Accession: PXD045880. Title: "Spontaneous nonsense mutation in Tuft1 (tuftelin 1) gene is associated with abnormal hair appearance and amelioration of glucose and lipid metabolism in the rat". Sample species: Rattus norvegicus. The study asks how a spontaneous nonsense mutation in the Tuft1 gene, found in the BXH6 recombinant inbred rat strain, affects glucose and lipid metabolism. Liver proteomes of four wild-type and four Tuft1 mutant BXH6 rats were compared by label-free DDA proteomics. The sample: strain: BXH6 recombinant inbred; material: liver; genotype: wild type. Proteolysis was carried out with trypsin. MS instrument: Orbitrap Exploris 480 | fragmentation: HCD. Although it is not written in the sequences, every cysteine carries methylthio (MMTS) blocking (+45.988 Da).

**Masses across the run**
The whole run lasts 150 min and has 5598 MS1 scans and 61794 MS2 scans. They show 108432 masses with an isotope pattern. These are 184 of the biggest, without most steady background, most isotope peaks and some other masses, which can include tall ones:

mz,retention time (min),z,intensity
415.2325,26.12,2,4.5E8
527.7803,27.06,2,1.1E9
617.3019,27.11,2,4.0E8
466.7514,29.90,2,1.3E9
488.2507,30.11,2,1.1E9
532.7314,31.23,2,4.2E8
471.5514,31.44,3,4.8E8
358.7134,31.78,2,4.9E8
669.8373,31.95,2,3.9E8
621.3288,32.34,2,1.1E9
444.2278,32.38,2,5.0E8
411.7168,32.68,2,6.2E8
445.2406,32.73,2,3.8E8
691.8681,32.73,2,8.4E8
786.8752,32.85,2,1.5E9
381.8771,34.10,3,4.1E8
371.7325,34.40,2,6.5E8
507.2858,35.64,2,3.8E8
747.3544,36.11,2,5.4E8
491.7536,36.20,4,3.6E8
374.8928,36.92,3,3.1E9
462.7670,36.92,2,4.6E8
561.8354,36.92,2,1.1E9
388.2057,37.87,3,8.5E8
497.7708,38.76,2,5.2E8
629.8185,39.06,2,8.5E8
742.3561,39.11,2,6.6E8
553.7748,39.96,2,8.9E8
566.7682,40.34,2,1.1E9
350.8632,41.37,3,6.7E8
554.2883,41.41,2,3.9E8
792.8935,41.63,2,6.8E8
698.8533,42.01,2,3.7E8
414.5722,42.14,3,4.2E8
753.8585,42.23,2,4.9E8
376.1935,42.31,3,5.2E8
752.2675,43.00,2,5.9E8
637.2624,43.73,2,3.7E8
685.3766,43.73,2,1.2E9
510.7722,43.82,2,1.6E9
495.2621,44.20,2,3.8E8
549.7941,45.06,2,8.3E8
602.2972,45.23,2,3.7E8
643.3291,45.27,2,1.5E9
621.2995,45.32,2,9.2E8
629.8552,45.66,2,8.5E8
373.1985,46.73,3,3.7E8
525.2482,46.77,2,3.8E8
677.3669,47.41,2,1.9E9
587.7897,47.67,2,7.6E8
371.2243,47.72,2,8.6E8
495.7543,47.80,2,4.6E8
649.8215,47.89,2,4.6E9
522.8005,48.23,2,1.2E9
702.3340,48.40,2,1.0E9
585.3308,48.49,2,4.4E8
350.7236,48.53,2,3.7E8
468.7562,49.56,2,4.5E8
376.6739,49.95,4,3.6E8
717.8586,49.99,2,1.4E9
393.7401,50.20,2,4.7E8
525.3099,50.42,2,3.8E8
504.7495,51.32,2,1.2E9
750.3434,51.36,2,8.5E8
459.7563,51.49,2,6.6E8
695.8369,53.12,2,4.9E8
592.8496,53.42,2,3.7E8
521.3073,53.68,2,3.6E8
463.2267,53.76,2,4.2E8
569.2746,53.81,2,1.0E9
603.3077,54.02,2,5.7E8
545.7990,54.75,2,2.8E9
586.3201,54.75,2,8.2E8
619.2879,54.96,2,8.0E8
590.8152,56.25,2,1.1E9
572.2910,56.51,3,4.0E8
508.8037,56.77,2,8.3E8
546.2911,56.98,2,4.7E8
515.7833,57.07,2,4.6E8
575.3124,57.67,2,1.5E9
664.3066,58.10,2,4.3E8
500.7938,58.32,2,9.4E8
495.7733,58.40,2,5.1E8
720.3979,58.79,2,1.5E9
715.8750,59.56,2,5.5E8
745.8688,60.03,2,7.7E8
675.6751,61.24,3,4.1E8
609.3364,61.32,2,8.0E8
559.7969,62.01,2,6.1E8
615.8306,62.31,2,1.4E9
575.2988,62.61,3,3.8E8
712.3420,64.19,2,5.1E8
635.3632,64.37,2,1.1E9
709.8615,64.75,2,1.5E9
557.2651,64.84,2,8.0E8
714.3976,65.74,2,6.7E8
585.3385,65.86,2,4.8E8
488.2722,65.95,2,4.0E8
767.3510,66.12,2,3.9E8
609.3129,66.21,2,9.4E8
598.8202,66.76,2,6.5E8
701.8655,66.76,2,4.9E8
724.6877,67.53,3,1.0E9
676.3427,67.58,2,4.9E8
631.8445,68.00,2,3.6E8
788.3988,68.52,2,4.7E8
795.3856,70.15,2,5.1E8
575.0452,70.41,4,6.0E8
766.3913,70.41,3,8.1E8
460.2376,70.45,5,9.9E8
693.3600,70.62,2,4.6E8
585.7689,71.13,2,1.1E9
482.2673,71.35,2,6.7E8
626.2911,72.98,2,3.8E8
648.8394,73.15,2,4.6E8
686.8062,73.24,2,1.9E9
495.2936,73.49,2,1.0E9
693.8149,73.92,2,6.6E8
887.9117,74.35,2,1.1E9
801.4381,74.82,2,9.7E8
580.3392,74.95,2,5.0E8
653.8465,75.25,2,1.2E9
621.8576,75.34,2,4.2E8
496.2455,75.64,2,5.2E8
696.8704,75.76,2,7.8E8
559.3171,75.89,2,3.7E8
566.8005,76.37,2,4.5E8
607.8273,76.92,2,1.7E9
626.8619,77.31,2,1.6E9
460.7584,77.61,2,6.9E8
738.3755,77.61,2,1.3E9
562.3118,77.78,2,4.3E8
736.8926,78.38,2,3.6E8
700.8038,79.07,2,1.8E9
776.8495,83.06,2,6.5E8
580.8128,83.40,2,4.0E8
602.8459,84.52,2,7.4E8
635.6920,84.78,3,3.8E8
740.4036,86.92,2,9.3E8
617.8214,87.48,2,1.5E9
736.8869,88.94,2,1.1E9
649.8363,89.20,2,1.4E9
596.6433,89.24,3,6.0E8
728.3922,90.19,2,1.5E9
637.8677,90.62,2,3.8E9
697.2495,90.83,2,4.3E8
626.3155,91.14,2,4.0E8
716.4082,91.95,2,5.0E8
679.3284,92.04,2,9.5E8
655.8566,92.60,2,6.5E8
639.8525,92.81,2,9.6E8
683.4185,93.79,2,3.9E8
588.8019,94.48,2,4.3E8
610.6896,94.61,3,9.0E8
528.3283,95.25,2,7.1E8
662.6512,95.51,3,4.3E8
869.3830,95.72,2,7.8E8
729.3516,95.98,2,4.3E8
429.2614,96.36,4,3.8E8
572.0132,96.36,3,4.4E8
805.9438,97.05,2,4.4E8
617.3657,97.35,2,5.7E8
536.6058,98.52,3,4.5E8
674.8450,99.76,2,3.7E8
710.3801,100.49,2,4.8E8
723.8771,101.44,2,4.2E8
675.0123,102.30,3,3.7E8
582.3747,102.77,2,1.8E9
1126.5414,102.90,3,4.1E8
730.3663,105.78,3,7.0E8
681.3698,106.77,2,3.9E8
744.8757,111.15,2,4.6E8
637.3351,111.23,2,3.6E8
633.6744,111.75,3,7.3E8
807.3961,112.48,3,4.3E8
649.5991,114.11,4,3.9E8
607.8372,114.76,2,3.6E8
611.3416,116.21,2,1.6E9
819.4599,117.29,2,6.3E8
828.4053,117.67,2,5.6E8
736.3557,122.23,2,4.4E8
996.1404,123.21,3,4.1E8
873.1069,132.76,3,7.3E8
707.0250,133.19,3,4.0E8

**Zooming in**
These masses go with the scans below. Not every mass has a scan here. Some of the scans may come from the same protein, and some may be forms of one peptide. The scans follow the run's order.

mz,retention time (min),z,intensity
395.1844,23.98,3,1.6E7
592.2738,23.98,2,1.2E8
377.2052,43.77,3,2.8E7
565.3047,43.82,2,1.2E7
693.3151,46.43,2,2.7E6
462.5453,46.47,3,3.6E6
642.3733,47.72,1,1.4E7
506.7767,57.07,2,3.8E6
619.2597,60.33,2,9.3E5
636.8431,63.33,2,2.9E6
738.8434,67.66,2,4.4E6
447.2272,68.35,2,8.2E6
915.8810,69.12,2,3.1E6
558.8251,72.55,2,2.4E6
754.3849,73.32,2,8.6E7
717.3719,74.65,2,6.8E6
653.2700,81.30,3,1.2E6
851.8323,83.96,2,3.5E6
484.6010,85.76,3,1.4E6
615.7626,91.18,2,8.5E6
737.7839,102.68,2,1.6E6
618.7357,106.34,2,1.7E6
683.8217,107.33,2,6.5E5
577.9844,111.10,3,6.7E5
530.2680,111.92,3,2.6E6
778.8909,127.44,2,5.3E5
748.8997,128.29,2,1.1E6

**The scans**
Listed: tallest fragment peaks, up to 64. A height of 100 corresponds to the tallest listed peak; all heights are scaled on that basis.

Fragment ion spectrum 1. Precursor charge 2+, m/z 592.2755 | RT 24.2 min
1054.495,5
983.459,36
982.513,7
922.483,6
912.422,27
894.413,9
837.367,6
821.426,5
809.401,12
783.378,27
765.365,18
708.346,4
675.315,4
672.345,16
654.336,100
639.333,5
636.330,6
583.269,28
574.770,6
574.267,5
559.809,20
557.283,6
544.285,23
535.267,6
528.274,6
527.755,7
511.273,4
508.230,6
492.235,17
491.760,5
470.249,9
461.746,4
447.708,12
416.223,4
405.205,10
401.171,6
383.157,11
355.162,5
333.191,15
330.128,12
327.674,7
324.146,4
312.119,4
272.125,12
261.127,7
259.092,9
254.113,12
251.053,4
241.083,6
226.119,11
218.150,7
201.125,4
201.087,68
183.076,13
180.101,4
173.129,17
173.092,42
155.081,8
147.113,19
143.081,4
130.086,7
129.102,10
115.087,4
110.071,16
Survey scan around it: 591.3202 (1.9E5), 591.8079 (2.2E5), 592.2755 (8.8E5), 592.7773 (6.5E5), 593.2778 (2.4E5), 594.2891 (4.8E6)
Sequence: EAAEEPSHWK
Probability correct: 0.99
Identified fragments:
110.07,imm(H)
115.09,internal AA-CO
129.10,y1-H2O
130.09,y1-NH3
143.08,internal AA
147.11,y1
173.09,a2
183.08,b2-H2O
201.09,b2
241.08,internal EE-H2O
254.11,b3-H2O
259.09,internal EE
272.13,b3
312.12,internal AEE-H2O
324.15,internal HW
327.67,y5++
330.13,internal AEE
333.19,y2
383.16,b4-H2O
401.17,b4
447.71,y7-H2O++
470.25,y3
492.24,y8++
508.23,internal PSHW
527.76,y9++
557.28,y4
583.27,p-H2O++
636.33,y5-H2O
654.34,y5
765.37,y6-H2O
783.38,y6
894.41,y7-H2O
912.42,y7
983.46,y8
1054.50,y9

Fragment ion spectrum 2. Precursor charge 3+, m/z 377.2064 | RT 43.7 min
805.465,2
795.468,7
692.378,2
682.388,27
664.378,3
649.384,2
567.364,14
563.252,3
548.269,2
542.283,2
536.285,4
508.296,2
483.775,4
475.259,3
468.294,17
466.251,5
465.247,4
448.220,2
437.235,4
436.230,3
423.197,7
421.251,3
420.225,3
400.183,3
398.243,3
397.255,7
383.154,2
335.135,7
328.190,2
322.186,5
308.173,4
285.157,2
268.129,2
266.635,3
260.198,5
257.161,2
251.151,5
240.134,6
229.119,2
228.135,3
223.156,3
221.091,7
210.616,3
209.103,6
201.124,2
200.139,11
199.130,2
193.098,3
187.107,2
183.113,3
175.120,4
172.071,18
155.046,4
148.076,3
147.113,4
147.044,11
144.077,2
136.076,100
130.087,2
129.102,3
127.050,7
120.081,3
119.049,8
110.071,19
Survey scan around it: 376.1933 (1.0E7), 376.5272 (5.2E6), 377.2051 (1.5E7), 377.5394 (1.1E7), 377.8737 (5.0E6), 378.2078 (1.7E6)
Sequence: YGNIDVAHLK
Probability correct: 0.99
Identified fragments:
110.07,imm(H)
129.10,y1-H2O
130.09,y1-NH3
136.08,imm(Y)
144.08,internal GN-CO
147.11,y1
172.07,internal GN
193.10,a2
199.13,y3++
200.14,internal NI-CO
201.12,internal ID-CO
209.10,internal AH
221.09,b2
223.16,internal HL-CO
228.14,internal NI
229.12,internal ID
251.15,internal HL
260.20,y2
285.16,internal GNI
308.17,internal VAH
322.19,internal AHL
328.19,internal IDV
335.14,b3
397.26,y3
398.24,y7++
400.18,internal GNID
420.23,a4
423.20,internal DVAH
448.22,b4
468.29,y4
475.26,y9-NH3++
483.78,y9++
563.25,b5
567.36,y5
664.38,y6-H2O
682.39,y6
795.47,y7

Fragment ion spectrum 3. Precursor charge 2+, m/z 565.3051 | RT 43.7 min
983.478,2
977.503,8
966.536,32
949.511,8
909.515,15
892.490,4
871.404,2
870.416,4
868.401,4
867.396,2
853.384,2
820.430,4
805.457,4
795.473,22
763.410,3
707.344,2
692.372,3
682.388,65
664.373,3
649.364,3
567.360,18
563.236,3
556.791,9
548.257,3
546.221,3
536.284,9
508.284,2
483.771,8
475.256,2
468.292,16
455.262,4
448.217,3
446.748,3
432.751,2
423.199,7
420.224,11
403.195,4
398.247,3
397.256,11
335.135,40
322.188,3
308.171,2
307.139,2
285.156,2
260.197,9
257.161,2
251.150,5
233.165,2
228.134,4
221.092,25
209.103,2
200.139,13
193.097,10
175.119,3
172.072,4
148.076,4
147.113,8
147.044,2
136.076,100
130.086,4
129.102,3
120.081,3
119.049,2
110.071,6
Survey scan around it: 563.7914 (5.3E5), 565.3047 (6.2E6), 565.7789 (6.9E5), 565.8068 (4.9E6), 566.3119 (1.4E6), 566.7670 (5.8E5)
The same neutral mass as scan 2, in a different charge state and at about the same time. Recurring here: scan 2's y1, y2, y3, y4, y5, y6, y7 and y9++.
Sequence: YGNIDVAHLK
Probability correct: 0.99
Identified fragments:
110.07,imm(H)
129.10,y1-H2O
130.09,y1-NH3
136.08,imm(Y)
147.11,y1
172.07,internal GN
193.10,a2
200.14,internal NI-CO
209.10,internal AH
221.09,b2
228.13,internal NI
251.15,internal HL
260.20,y2
285.16,internal GNI
307.14,a3
308.17,internal VAH
322.19,internal AHL
335.14,b3
397.26,y3
420.22,a4
423.20,internal DVAH
446.75,y8-NH3++
448.22,b4
455.26,y8++
468.29,y4
475.26,y9-NH3++
483.77,y9++
546.22,b5-NH3
556.79,p-NH3++
567.36,y5
664.37,y6-H2O
682.39,y6
795.47,y7
853.38,b8-NH3
870.42,b8
892.49,y8-NH3
909.52,y8
949.51,y9-NH3
966.54,y9

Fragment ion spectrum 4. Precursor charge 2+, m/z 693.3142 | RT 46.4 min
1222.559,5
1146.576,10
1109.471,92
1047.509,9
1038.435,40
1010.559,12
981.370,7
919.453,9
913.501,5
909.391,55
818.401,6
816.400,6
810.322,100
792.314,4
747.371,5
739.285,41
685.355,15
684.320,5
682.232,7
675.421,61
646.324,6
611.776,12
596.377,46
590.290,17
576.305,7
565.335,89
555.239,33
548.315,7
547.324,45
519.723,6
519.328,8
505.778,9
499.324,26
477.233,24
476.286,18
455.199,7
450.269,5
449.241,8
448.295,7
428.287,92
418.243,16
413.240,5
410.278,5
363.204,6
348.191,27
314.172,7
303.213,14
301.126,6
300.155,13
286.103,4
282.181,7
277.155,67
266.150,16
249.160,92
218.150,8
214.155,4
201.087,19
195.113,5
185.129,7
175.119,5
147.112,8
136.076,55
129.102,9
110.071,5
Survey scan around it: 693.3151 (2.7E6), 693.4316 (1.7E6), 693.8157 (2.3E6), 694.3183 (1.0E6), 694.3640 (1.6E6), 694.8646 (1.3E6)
Sequence: YLAEVACGDDRK
Probability correct: 0.99
Identified fragments:
129.10,y1-H2O
136.08,imm(Y)
147.11,y1
185.13,internal LA
201.09,internal AE
249.16,a2
277.16,b2
300.16,internal AEV
303.21,y2
314.17,internal LAE
348.19,b3
413.24,internal LAEV
418.24,y3
449.24,a4
455.20,y8++
477.23,b4
519.72,y9++
555.24,y10++
576.31,b5
590.29,y5
611.78,y11++
739.29,y6
792.31,y7-H2O
810.32,y7
909.39,y8
1038.44,y9
1109.47,y10
1222.56,y11

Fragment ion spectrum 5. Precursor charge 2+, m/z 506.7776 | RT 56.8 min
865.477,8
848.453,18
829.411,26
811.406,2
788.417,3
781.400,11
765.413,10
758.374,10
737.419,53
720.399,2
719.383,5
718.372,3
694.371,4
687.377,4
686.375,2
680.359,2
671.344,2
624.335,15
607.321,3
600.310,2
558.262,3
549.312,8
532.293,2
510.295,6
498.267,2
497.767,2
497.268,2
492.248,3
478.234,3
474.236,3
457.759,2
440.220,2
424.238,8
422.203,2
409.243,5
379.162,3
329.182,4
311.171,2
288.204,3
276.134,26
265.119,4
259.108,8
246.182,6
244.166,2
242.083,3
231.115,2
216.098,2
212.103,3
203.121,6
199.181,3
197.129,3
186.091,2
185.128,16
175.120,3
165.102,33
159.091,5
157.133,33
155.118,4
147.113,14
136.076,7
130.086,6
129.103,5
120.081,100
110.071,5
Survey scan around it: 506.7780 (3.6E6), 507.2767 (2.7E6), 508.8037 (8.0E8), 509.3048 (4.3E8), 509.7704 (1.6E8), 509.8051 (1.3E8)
Sequence: FQINTYVK
Probability correct: 0.99
Identified fragments:
120.08,imm(F)
129.10,y1-H2O
130.09,y1-NH3
136.08,imm(Y)
147.11,y1
216.10,internal NT
246.18,y2
259.11,b2-NH3
265.12,internal TY
276.13,b2
311.17,internal INT-H2O
329.18,internal INT
379.16,internal NTY
409.24,y3
424.24,y7-H2O++
492.25,internal INTY
497.77,p-H2O++
498.27,p-NH3++
510.30,y4
624.34,y5
720.40,y6-NH3
737.42,y6
848.45,y7-NH3
865.48,y7

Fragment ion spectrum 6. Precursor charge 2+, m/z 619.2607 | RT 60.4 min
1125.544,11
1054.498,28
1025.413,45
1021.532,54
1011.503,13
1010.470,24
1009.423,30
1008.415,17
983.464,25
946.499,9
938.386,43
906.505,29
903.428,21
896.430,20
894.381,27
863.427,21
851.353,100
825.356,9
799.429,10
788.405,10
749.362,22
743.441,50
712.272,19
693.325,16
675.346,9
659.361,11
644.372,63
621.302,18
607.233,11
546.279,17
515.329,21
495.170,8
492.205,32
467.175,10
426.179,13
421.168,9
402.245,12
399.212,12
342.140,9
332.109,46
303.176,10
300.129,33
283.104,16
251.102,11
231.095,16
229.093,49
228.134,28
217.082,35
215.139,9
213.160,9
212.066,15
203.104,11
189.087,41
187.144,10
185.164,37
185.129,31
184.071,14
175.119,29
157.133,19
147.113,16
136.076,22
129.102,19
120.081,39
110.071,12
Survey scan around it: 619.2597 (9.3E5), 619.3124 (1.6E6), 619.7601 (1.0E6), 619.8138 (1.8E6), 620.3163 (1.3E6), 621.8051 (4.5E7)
Sequence: NNASPFDAPCR
Probability correct: 0.99
Identified fragments:
120.08,imm(F)
175.12,y1
212.07,b2-NH3
229.09,b2
283.10,b3-NH3
300.13,b3
421.17,y3
426.18,y7++
492.21,y4
607.23,y5
851.35,y7
938.39,y8
1009.42,y9
Looks chimeric with: LAASFQSMEVR, charge 2, m/z 619.82; its peaks: b2 185.13, y5 621.30, y6 749.36, y7 896.43, y8 983.46, y9 1054.50

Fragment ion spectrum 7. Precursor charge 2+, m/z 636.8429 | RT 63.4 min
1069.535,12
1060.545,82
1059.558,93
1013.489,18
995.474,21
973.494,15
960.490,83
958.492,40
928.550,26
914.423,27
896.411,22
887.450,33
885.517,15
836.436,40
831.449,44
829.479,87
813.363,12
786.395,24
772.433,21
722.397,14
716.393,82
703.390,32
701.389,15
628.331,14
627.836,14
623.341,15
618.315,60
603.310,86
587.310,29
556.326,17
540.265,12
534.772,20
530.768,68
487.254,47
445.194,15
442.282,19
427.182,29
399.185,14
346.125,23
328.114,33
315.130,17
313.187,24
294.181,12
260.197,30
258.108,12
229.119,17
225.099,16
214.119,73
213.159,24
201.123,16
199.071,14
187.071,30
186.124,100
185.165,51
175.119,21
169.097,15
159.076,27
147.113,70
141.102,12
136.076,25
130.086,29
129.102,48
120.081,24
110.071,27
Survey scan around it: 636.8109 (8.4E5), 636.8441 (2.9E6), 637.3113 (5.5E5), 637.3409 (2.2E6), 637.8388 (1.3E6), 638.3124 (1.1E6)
Sequence: VLSHNLCTVLK
Probability correct: 0.99
Identified fragments:
110.07,imm(H)
129.10,y1-H2O
130.09,y1-NH3
147.11,y1
185.17,a2
213.16,b2
260.20,y2
487.25,y8++
530.77,y9++
587.31,y10++
627.84,p-H2O++
628.33,p-NH3++
722.40,y6
836.44,y7
896.41,b8-H2O
914.42,b8
973.49,y8
995.47,b9-H2O
1013.49,b9

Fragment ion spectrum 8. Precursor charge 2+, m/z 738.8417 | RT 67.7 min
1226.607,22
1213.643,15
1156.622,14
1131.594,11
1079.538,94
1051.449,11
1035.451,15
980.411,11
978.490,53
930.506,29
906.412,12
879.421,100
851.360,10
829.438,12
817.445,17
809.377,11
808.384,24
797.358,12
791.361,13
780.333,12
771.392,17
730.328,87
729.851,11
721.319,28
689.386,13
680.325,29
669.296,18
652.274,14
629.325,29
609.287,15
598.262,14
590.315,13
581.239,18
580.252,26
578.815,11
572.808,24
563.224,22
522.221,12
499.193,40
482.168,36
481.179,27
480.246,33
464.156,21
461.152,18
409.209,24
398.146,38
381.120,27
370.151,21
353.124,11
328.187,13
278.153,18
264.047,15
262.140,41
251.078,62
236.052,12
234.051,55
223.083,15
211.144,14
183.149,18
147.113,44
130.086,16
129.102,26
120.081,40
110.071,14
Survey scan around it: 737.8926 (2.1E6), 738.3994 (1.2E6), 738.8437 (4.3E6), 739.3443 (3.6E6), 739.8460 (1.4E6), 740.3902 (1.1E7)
Sequence: NCGPELQVTNIDK
Probability correct: 0.90
Identified fragments:
129.10,y1-H2O
130.09,y1-NH3
147.11,y1
236.05,a2
262.14,y2
264.05,b2
578.82,y10++
590.32,y5
689.39,y6
730.33,p-NH3++
817.45,y7
1156.62,y10
1213.64,y11

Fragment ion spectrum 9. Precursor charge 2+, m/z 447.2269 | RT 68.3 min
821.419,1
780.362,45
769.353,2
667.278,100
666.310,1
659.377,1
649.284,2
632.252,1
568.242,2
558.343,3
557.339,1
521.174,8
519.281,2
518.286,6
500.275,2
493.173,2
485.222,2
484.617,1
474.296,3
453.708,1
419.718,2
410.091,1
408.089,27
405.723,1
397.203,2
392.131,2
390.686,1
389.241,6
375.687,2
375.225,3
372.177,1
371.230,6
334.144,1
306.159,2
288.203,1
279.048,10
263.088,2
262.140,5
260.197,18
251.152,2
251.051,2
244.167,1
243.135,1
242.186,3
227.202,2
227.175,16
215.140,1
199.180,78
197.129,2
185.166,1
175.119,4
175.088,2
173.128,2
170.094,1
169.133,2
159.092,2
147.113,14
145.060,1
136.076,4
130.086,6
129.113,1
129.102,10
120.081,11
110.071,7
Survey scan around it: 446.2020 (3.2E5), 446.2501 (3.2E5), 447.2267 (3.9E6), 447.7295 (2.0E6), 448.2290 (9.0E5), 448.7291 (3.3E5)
Sequence: LLCEELK
Probability correct: 0.50
Close rivals: LICEELK (0.50)
Leucine and isoleucine cannot be told apart here.
Identified fragments (first sequence):
129.10,y1-H2O
130.09,y1-NH3
147.11,y1
199.18,a2
215.14,internal EL-CO
227.18,b2
242.19,y2-H2O
243.14,internal EL
251.05,internal CE-CO
260.20,y2
263.09,internal LC
279.05,internal CE
334.14,y5++
371.23,y3-H2O
372.18,internal EEL
389.24,y3
390.69,y6++
392.13,internal LCE
408.09,internal CEE
500.28,y4-H2O
518.29,y4
521.17,internal LCEE
667.28,y5
780.36,y6

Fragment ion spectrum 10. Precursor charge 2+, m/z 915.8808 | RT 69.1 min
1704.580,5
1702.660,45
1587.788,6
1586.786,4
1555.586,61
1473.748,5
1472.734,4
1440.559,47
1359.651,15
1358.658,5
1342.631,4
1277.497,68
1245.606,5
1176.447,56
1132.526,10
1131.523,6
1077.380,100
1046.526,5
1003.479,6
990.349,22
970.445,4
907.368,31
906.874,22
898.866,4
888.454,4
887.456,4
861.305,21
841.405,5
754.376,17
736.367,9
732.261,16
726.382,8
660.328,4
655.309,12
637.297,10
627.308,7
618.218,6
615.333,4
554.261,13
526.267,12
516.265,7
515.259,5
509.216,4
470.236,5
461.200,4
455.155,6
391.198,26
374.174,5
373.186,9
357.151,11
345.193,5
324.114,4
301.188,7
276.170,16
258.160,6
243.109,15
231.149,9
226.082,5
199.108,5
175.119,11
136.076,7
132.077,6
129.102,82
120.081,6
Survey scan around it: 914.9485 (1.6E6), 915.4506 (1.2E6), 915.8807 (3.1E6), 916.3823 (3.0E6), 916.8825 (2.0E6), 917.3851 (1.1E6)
Sequence: KFDYTVSEENYMCR
Probability correct: 0.99
Identified fragments:
120.08,imm(F)
136.08,imm(Y)
175.12,y1
258.16,b2-H2O
276.17,b2
324.11,y2
373.19,b3-H2O
374.17,b3-NH3
391.20,b3
455.16,y3
526.27,a4
554.26,b4
618.22,y4
637.30,b5-H2O
655.31,b5
726.38,a6
732.26,y5
736.37,b6-H2O
754.38,b6
841.41,b7
861.31,y6
906.87,p-H2O++
907.37,p-NH3++
970.45,b8
990.35,y7
1077.38,y8
1176.45,y9
1277.50,y10
1440.56,y11
1555.59,y12
1702.66,y13

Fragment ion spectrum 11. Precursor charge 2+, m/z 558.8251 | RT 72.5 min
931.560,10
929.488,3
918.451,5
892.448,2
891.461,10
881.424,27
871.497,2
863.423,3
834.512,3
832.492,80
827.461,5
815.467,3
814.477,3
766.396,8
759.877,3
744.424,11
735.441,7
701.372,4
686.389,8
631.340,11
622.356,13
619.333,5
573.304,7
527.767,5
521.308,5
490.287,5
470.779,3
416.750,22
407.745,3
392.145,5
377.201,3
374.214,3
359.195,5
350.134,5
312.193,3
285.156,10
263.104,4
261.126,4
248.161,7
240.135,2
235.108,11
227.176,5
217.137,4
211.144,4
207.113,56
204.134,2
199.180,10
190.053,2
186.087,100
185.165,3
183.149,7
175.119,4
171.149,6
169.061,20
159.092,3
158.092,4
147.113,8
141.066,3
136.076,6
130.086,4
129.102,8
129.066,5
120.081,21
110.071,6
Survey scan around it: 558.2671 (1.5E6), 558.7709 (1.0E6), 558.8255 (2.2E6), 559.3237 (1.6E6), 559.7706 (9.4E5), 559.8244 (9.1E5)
Sequence: GQVPLTFNIK
Probability correct: 0.99
Identified fragments:
120.08,imm(F)
129.10,y1-H2O
130.09,y1-NH3
147.11,y1
158.09,a2
169.06,b2-NH3
183.15,internal PL-CO
186.09,b2
211.14,internal PL
285.16,b3
312.19,internal PLT
407.75,y7-H2O++
416.75,y7++
521.31,y4
573.30,internal PLTFN
622.36,y5
686.39,internal PLTFNI
735.44,y6
814.48,y7-H2O
815.47,y7-NH3
832.49,y7
931.56,y8
Looks chimeric with: SFDFEIETK, charge 2, m/z 558.27; its peaks: b2 235.11, y2 248.16, b3 350.13, y3 377.20, y4 490.29, y5 619.33, y6 766.40, y7 881.42

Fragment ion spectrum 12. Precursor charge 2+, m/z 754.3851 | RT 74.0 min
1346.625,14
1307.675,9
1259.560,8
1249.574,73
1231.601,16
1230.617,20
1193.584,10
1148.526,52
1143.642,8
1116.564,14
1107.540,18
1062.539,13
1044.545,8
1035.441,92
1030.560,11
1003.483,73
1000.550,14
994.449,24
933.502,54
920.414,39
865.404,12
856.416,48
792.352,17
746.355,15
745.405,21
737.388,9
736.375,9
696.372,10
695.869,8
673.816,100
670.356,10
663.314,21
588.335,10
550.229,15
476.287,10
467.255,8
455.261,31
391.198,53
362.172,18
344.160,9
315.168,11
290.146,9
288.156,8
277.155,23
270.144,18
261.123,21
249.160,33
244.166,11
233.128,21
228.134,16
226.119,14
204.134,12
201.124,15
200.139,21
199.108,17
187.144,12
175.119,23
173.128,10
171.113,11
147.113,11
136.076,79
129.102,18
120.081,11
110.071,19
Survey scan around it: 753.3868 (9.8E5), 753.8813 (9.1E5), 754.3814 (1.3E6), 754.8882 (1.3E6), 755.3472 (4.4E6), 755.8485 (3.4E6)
Sequence: YLNIFGESQPNPK picked at isotope +1
Probability correct: 0.90
Identified fragments:
120.08,imm(F)
129.10,y1-H2O
136.08,imm(Y)
147.11,y1
244.17,y2
249.16,a2
277.16,b2
391.20,b3
455.26,y4
670.36,y6
856.42,y8
1003.48,y9
1116.56,y10
1230.62,y11
Looks chimeric with: YPTIDQELMEDR, charge 2, m/z 755.35; its peaks: y1 175.12, b2 261.12, y2 290.15, b3 362.17, y4 550.23, y5 663.31, y6 792.35, y7 920.41, y8 1035.44, y9 1148.53, y10 1249.57, y11 1346.63

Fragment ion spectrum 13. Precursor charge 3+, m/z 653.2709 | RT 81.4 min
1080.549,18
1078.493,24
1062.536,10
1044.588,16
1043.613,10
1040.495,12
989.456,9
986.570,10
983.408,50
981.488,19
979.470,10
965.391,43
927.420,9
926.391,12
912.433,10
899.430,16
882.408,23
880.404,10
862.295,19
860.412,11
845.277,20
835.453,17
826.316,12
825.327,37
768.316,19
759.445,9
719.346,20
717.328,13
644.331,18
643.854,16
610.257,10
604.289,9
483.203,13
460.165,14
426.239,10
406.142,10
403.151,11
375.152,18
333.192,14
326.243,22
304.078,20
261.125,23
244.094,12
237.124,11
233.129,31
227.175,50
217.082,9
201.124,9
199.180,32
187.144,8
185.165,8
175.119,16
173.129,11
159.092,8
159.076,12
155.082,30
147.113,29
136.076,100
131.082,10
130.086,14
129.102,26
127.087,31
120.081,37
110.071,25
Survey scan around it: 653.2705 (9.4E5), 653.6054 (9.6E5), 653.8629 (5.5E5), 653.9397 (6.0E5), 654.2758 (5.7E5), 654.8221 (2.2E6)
Sequence: GPCVSENEIGTGGTCQWK
Probability correct: 0.99
Identified fragments:
127.09,a2
129.10,y1-H2O
130.09,y1-NH3
147.11,y1
155.08,b2
159.09,imm(W)
304.08,b3
333.19,y2
375.15,a4
403.15,b4
460.17,internal SENE
483.20,y9-H2O++
768.32,y6
845.28,b8-NH3
926.39,y8
965.39,y9-H2O
983.41,y9

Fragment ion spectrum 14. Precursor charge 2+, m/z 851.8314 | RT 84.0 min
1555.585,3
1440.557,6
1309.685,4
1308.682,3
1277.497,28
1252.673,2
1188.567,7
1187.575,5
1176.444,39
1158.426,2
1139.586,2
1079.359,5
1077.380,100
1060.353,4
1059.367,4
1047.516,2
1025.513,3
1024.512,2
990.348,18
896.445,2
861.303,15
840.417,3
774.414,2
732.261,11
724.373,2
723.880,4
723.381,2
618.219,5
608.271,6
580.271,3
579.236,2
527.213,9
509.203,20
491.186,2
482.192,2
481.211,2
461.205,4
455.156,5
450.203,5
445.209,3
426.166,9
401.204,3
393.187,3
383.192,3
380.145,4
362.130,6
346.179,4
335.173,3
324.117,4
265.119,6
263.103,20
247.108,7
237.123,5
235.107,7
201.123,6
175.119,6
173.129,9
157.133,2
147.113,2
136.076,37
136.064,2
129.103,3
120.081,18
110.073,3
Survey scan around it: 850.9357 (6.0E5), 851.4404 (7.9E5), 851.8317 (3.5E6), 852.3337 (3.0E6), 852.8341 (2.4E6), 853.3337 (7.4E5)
Against scan 10, this peptide measures about 128.10 Da lighter. The peaks in common include that scan's y5, y6, y7, y8, y9, y10, y11 and y12. Shifted by that mass: scan 10's b3 to 263.10 (b2 here), b4 to 426.17 (b3 here), b5 to 527.21 (b4 here).
Sequence: FDYTVSEENYMCR
Probability correct: 0.99
Identified fragments:
120.08,imm(F)
136.08,imm(Y)
173.13,internal TV-CO
175.12,y1
201.12,internal TV
235.11,a2
237.12,internal YT-CO
247.11,internal YT-H2O
263.10,b2
265.12,internal YT
324.12,y2
380.15,internal DYT
426.17,b3
455.16,y3
509.20,b4-H2O
527.21,b4
608.27,b5-H2O
618.22,y4
732.26,y5
861.30,y6
990.35,y7
1059.37,y8-H2O
1060.35,y8-NH3
1077.38,y8
1176.44,y9
1277.50,y10
1440.56,y11
1555.59,y12

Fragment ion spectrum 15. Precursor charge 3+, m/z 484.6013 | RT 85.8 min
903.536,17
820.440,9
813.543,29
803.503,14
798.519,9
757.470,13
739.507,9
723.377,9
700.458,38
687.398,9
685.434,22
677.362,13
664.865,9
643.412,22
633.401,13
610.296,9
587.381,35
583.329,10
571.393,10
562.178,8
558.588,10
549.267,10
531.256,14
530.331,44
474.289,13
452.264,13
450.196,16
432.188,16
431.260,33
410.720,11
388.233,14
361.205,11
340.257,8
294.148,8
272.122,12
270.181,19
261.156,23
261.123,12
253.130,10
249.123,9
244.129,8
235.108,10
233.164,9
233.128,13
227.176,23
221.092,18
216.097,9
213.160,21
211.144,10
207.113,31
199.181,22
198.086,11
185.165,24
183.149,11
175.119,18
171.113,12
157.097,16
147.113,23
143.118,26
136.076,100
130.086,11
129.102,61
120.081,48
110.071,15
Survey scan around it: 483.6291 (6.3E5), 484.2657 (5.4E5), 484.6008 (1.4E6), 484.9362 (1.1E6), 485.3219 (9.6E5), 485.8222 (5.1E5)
Sequence: SFNTVPYIVGINK
Probability correct: 0.99
Identified fragments:
120.08,imm(F)
129.10,y1-H2O
130.09,y1-NH3
136.08,imm(Y)
147.11,y1
207.11,a2
235.11,b2
244.13,y2-NH3
261.16,y2
431.26,y4
432.19,b4-H2O
450.20,b4
452.26,y8++
530.33,y5
531.26,b5-H2O
549.27,b5
643.41,y6
903.54,y8
Looks chimeric with: GVILLIVDK, charge 2, m/z 485.32; its peaks: b2 157.10, b3 270.18, y3 361.21, y4 474.29, y5 587.38, y6 700.46, y7 813.54

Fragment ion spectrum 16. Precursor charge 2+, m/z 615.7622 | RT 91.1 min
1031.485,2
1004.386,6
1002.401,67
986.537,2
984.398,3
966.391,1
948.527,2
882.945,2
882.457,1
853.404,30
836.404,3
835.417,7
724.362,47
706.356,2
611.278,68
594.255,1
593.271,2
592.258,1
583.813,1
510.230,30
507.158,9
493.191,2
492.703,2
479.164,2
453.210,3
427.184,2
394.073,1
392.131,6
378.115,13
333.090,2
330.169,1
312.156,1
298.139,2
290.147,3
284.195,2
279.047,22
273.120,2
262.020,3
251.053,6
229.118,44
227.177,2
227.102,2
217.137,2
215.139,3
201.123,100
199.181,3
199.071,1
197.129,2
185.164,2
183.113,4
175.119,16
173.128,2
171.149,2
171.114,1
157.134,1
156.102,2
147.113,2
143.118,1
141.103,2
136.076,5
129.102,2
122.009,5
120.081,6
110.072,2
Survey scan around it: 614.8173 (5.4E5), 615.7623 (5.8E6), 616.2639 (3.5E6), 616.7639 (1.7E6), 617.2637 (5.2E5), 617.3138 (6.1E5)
Sequence: DLCELTGYDR
Probability correct: 0.99
Identified fragments:
136.08,imm(Y)
175.12,y1
197.13,internal LT-H2O
201.12,a2
215.14,internal LT
229.12,b2
251.05,internal CE-CO
273.12,y2-NH3
279.05,internal CE
290.15,y2
378.12,b3
392.13,internal LCE
453.21,y3
479.16,a4
492.70,y8-H2O++
493.19,y8-NH3++
507.16,b4
510.23,y4
593.27,y5-H2O
594.26,y5-NH3
611.28,y5
706.36,y6-H2O
724.36,y6
853.40,y7
984.40,y8-H2O
1002.40,y8

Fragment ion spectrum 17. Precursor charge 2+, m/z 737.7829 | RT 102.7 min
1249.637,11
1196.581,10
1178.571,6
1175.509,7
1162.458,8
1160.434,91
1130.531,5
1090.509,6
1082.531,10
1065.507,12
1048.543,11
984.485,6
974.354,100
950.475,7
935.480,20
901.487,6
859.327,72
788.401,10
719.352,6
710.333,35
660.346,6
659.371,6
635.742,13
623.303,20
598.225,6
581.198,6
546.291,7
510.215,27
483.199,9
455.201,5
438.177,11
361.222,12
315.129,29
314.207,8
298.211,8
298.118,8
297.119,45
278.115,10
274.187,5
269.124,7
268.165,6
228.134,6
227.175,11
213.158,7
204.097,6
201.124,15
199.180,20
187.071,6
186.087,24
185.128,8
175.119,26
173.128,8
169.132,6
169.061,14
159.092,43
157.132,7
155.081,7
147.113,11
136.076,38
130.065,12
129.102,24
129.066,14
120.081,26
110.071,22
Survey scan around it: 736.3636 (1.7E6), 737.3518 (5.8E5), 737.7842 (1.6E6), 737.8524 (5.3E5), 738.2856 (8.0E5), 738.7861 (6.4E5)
Sequence: EGQWDCSLCSVR
Probability correct: 0.99
Identified fragments:
159.09,imm(W)
169.06,b2-H2O
173.13,internal SL-CO
175.12,y1
186.09,internal GQ
187.07,b2
201.12,internal SL
274.19,y2
297.12,b3-H2O
315.13,b3
361.22,y3
483.20,b4-H2O
510.22,y4
598.23,b5-H2O
623.30,y5
635.74,y10-H2O++
710.33,y6
859.33,y7
974.35,y8
1160.43,y9

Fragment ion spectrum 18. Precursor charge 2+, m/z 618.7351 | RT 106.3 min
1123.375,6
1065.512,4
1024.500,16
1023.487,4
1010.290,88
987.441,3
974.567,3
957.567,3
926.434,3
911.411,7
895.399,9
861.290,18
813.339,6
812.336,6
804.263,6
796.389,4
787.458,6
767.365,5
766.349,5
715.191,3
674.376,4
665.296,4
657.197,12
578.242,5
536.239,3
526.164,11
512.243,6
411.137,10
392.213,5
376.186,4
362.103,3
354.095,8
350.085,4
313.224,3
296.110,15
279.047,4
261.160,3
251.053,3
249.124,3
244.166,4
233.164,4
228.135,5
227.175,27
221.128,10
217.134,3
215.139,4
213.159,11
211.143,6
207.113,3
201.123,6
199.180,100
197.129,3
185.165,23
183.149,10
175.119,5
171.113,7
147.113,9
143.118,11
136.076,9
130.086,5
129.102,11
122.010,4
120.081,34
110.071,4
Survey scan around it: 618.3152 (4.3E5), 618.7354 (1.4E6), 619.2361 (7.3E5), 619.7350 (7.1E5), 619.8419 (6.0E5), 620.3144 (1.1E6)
Sequence: LICGFMDDCK
Probability correct: 0.99
Identified fragments:
120.08,imm(F)
129.10,y1-H2O
130.09,y1-NH3
147.11,y1
199.18,a2
227.18,b2
296.11,y2
354.10,internal CGF
362.10,internal MDD
411.14,y3
526.16,y4
657.20,y5
861.29,y7
1010.29,y8
1123.38,y9

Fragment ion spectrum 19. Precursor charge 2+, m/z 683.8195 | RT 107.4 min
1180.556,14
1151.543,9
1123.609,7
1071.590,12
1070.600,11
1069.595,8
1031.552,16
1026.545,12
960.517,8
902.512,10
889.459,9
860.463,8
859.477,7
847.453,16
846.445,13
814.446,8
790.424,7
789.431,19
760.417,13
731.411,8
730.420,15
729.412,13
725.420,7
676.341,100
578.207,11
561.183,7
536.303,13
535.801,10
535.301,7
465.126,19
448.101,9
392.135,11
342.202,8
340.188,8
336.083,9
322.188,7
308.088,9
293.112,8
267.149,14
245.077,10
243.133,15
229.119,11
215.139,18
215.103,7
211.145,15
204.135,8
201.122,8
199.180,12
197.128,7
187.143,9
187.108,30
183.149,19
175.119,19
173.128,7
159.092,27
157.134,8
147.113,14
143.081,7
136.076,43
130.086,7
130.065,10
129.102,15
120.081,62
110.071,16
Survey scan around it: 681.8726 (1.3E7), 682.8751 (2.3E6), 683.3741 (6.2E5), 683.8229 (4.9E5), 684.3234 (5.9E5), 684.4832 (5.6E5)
Sequence: WCELIPGAEFR
Probability correct: 0.99
Identified fragments:
120.08,imm(F)
159.09,imm(W)
175.12,y1
308.09,a2
322.19,y2
336.08,b2
465.13,b3
578.21,b4
676.34,y6
789.43,y7
902.51,y8
1031.55,y9
1180.56,y10

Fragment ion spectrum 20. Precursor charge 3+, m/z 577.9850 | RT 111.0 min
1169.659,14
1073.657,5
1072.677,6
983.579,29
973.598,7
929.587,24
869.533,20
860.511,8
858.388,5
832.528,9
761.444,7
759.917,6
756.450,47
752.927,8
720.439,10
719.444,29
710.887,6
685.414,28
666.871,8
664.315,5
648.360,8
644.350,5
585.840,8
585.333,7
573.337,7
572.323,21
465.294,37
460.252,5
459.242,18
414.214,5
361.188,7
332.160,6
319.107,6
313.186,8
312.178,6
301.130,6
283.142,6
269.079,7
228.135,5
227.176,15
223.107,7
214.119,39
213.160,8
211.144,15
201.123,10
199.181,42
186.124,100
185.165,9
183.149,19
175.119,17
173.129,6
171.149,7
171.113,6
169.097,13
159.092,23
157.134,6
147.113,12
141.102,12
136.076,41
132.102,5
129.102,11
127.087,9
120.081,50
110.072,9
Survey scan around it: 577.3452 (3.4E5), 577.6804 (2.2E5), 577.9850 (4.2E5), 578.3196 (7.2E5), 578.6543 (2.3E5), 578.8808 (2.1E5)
Sequence: NVVSYWNLALIFHR
Probability correct: 0.99
Identified fragments:
110.07,imm(H)
120.08,imm(F)
136.08,imm(Y)
159.09,imm(W)
175.12,y1
186.12,a2
199.18,internal LI-CO
214.12,b2
227.18,internal LI
228.14,internal NL
301.13,internal WN
312.18,y2
313.19,b3
414.21,internal WNL
459.24,y3
585.33,y9++
585.84,y9++ 13C
666.87,y10++
685.41,y5
756.45,y6
759.92,y12++
869.53,y7
983.58,y8
1169.66,y9

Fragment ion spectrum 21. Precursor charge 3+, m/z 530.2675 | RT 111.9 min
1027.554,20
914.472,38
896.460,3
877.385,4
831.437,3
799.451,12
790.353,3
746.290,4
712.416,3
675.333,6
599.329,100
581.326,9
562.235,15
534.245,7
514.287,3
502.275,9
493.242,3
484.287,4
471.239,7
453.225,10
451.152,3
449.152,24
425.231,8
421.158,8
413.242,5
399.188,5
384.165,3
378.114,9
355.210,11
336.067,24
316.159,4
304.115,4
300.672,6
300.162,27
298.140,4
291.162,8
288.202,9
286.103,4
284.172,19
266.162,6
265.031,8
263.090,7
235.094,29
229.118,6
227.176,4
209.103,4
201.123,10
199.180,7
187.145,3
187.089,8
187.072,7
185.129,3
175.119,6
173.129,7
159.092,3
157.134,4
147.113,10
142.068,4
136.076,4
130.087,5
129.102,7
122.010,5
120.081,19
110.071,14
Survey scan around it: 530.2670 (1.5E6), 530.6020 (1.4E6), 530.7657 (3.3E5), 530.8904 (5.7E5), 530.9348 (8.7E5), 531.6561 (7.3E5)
Sequence: LCDALIDSIPFAHK
Probability correct: 0.99
Identified fragments:
110.07,imm(H)
120.08,imm(F)
129.10,y1-H2O
130.09,y1-NH3
147.11,y1
157.13,internal AL-CO
173.13,internal SI-CO
185.13,internal AL
187.07,internal DA
199.18,internal LI-CO
201.12,internal SI
209.10,internal AH
227.18,internal LI
229.12,internal ID
235.09,a2
263.09,b2
265.03,internal CD
266.16,y2-H2O
284.17,y2
336.07,internal CDA
355.21,y3
378.11,b3
413.24,internal DALI
421.16,a4
449.15,b4
453.23,internal PFAH
502.28,y4
514.29,y9++
534.25,a5
562.24,b5
599.33,y5
675.33,b6
712.42,y6
790.35,b7
799.45,y7
877.39,b8
896.46,y8-H2O
914.47,y8
1027.55,y9

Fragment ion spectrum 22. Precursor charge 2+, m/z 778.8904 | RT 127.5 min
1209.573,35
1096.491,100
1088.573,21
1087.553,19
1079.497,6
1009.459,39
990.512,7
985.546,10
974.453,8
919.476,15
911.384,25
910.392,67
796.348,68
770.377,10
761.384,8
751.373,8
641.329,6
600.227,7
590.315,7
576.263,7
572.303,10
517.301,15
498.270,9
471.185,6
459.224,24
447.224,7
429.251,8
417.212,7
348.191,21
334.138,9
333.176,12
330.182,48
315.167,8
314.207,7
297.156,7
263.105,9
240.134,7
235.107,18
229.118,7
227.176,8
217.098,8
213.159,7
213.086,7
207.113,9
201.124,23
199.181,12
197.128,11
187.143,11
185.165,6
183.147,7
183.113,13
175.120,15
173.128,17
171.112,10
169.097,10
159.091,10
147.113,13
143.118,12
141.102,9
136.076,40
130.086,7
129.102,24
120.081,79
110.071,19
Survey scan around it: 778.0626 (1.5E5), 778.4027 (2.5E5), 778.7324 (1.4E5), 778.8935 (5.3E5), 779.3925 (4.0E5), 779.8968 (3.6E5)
Sequence: FSLLSVNPVEFCR
Probability correct: 0.99
Identified fragments:
120.08,imm(F)
173.13,internal SL-CO
175.12,y1
183.11,internal SL-H2O
197.13,internal PV
199.18,internal LL-CO
201.12,internal SL
207.11,a2
217.10,b2-H2O
227.18,internal LL
229.12,internal VE
235.11,b2
314.21,internal SLL
330.18,b3-H2O
348.19,b3
471.19,y3
600.23,y4
770.38,p-NH3++
796.35,y6
910.39,y7
1009.46,y8
1096.49,y9
1209.57,y10

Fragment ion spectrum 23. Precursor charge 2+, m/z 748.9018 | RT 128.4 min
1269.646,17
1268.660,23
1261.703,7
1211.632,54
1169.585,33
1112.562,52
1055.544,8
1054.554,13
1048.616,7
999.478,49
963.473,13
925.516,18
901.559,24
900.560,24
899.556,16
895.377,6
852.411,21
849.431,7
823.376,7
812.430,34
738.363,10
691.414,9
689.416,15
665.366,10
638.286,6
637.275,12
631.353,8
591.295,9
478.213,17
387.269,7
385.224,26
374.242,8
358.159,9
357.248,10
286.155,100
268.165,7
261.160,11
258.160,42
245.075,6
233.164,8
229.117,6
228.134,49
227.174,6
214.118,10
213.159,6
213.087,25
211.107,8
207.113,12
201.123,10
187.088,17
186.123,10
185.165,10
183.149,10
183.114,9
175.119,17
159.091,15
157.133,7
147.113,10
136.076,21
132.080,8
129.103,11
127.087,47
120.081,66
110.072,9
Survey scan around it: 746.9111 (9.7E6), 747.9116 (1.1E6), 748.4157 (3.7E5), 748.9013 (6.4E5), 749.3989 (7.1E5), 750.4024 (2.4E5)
Sequence: VWVIFNFLSEDK
Probability correct: 0.90
Identified fragments:
120.08,imm(F)
129.10,y1-H2O
147.11,y1
159.09,imm(W)
183.11,internal LS-H2O
185.17,internal VI-CO
201.12,internal LS
213.16,internal VI
233.16,internal IF-CO
245.08,internal ED
258.16,a2
261.16,internal IF
286.16,b2
385.22,b3
478.21,y4
591.30,y5
738.36,y6
852.41,y7
999.48,y8
1112.56,y9
1211.63,y10

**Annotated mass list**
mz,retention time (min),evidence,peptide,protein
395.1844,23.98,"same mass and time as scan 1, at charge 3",EAAEEPSHWK,Ces1d
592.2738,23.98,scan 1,EAAEEPSHWK,Ces1d
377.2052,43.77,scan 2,YGNIDVAHLK,Gldc
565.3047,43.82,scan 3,YGNIDVAHLK,Gldc
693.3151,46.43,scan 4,YLAEVACGDDRK,Ywhaq
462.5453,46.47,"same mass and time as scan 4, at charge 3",YLAEVACGDDRK,Ywhaq
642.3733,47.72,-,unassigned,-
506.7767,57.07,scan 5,FQINTYVK,Scarb2
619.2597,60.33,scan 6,NNASPFDAPCR,Tm9sf1
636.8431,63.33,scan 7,VLSHNLCTVLK,Swap70
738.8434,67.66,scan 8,NCGPELQVTNIDK,Tut7
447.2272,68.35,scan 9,LLCEELK (I or L uncertain),Sec24c
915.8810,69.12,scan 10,KFDYTVSEENYMCR,Gnpnat1
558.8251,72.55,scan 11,GQVPLTFNIK,Tut7
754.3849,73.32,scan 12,YLNIFGESQPNPK picked at isotope +1,-
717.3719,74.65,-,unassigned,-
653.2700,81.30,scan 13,GPCVSENEIGTGGTCQWK,Sec23a
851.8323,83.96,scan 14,FDYTVSEENYMCR,Gnpnat1
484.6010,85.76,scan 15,SFNTVPYIVGINK,Ces1d
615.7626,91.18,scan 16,DLCELTGYDR,Gldc
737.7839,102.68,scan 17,EGQWDCSLCSVR,Ranbp2
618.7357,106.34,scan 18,LICGFMDDCK,Glg1
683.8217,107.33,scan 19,WCELIPGAEFR,Cdc123
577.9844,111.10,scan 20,NVVSYWNLALIFHR,Ranbp2
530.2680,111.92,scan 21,LCDALIDSIPFAHK,Tut7
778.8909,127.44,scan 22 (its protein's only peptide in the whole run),FSLLSVNPVEFCR,Angel2 (rests on one peptide)
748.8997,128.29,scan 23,VWVIFNFLSEDK,Swap70

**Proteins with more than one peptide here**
- Scans 1 and 15: 2 peptides of Carboxylesterase 1D (Ces1d, P16303). These scans cover residues 339-351 and 552-561 of its 565 residues.
- Scans 2, 3 and 16: 2 peptides of Glycine cleavage system P protein (Gldc, A0A8I6AWV3). These scans cover residues 593-602 and 665-674 of its 1012 residues.
- Scans 7 and 23: 2 peptides of Switching B-cell complex subunit SWAP70 (Swap70, D3ZRE7). These scans cover residues 34-44 and 118-129 of its 621 residues.
- Scans 8, 11 and 21: 3 peptides of RNA uridylyltransferase (Tut7, A0A8I6GE00). These scans cover residues 248-261, 535-544 and 659-671 of its 1539 residues.
- Scans 10 and 14: 2 peptides of Glucosamine 6-phosphate N-acetyltransferase (Gnpnat1, A6KDZ8). These scans cover residues 167-180 of its 184 residues.
- Scans 17 and 20: 2 peptides of E3 SUMO-protein ligase RanBP2 (Ranbp2, A0A8I5YC36). These scans cover residues 676-689 and 1534-1545 of its 3114 residues.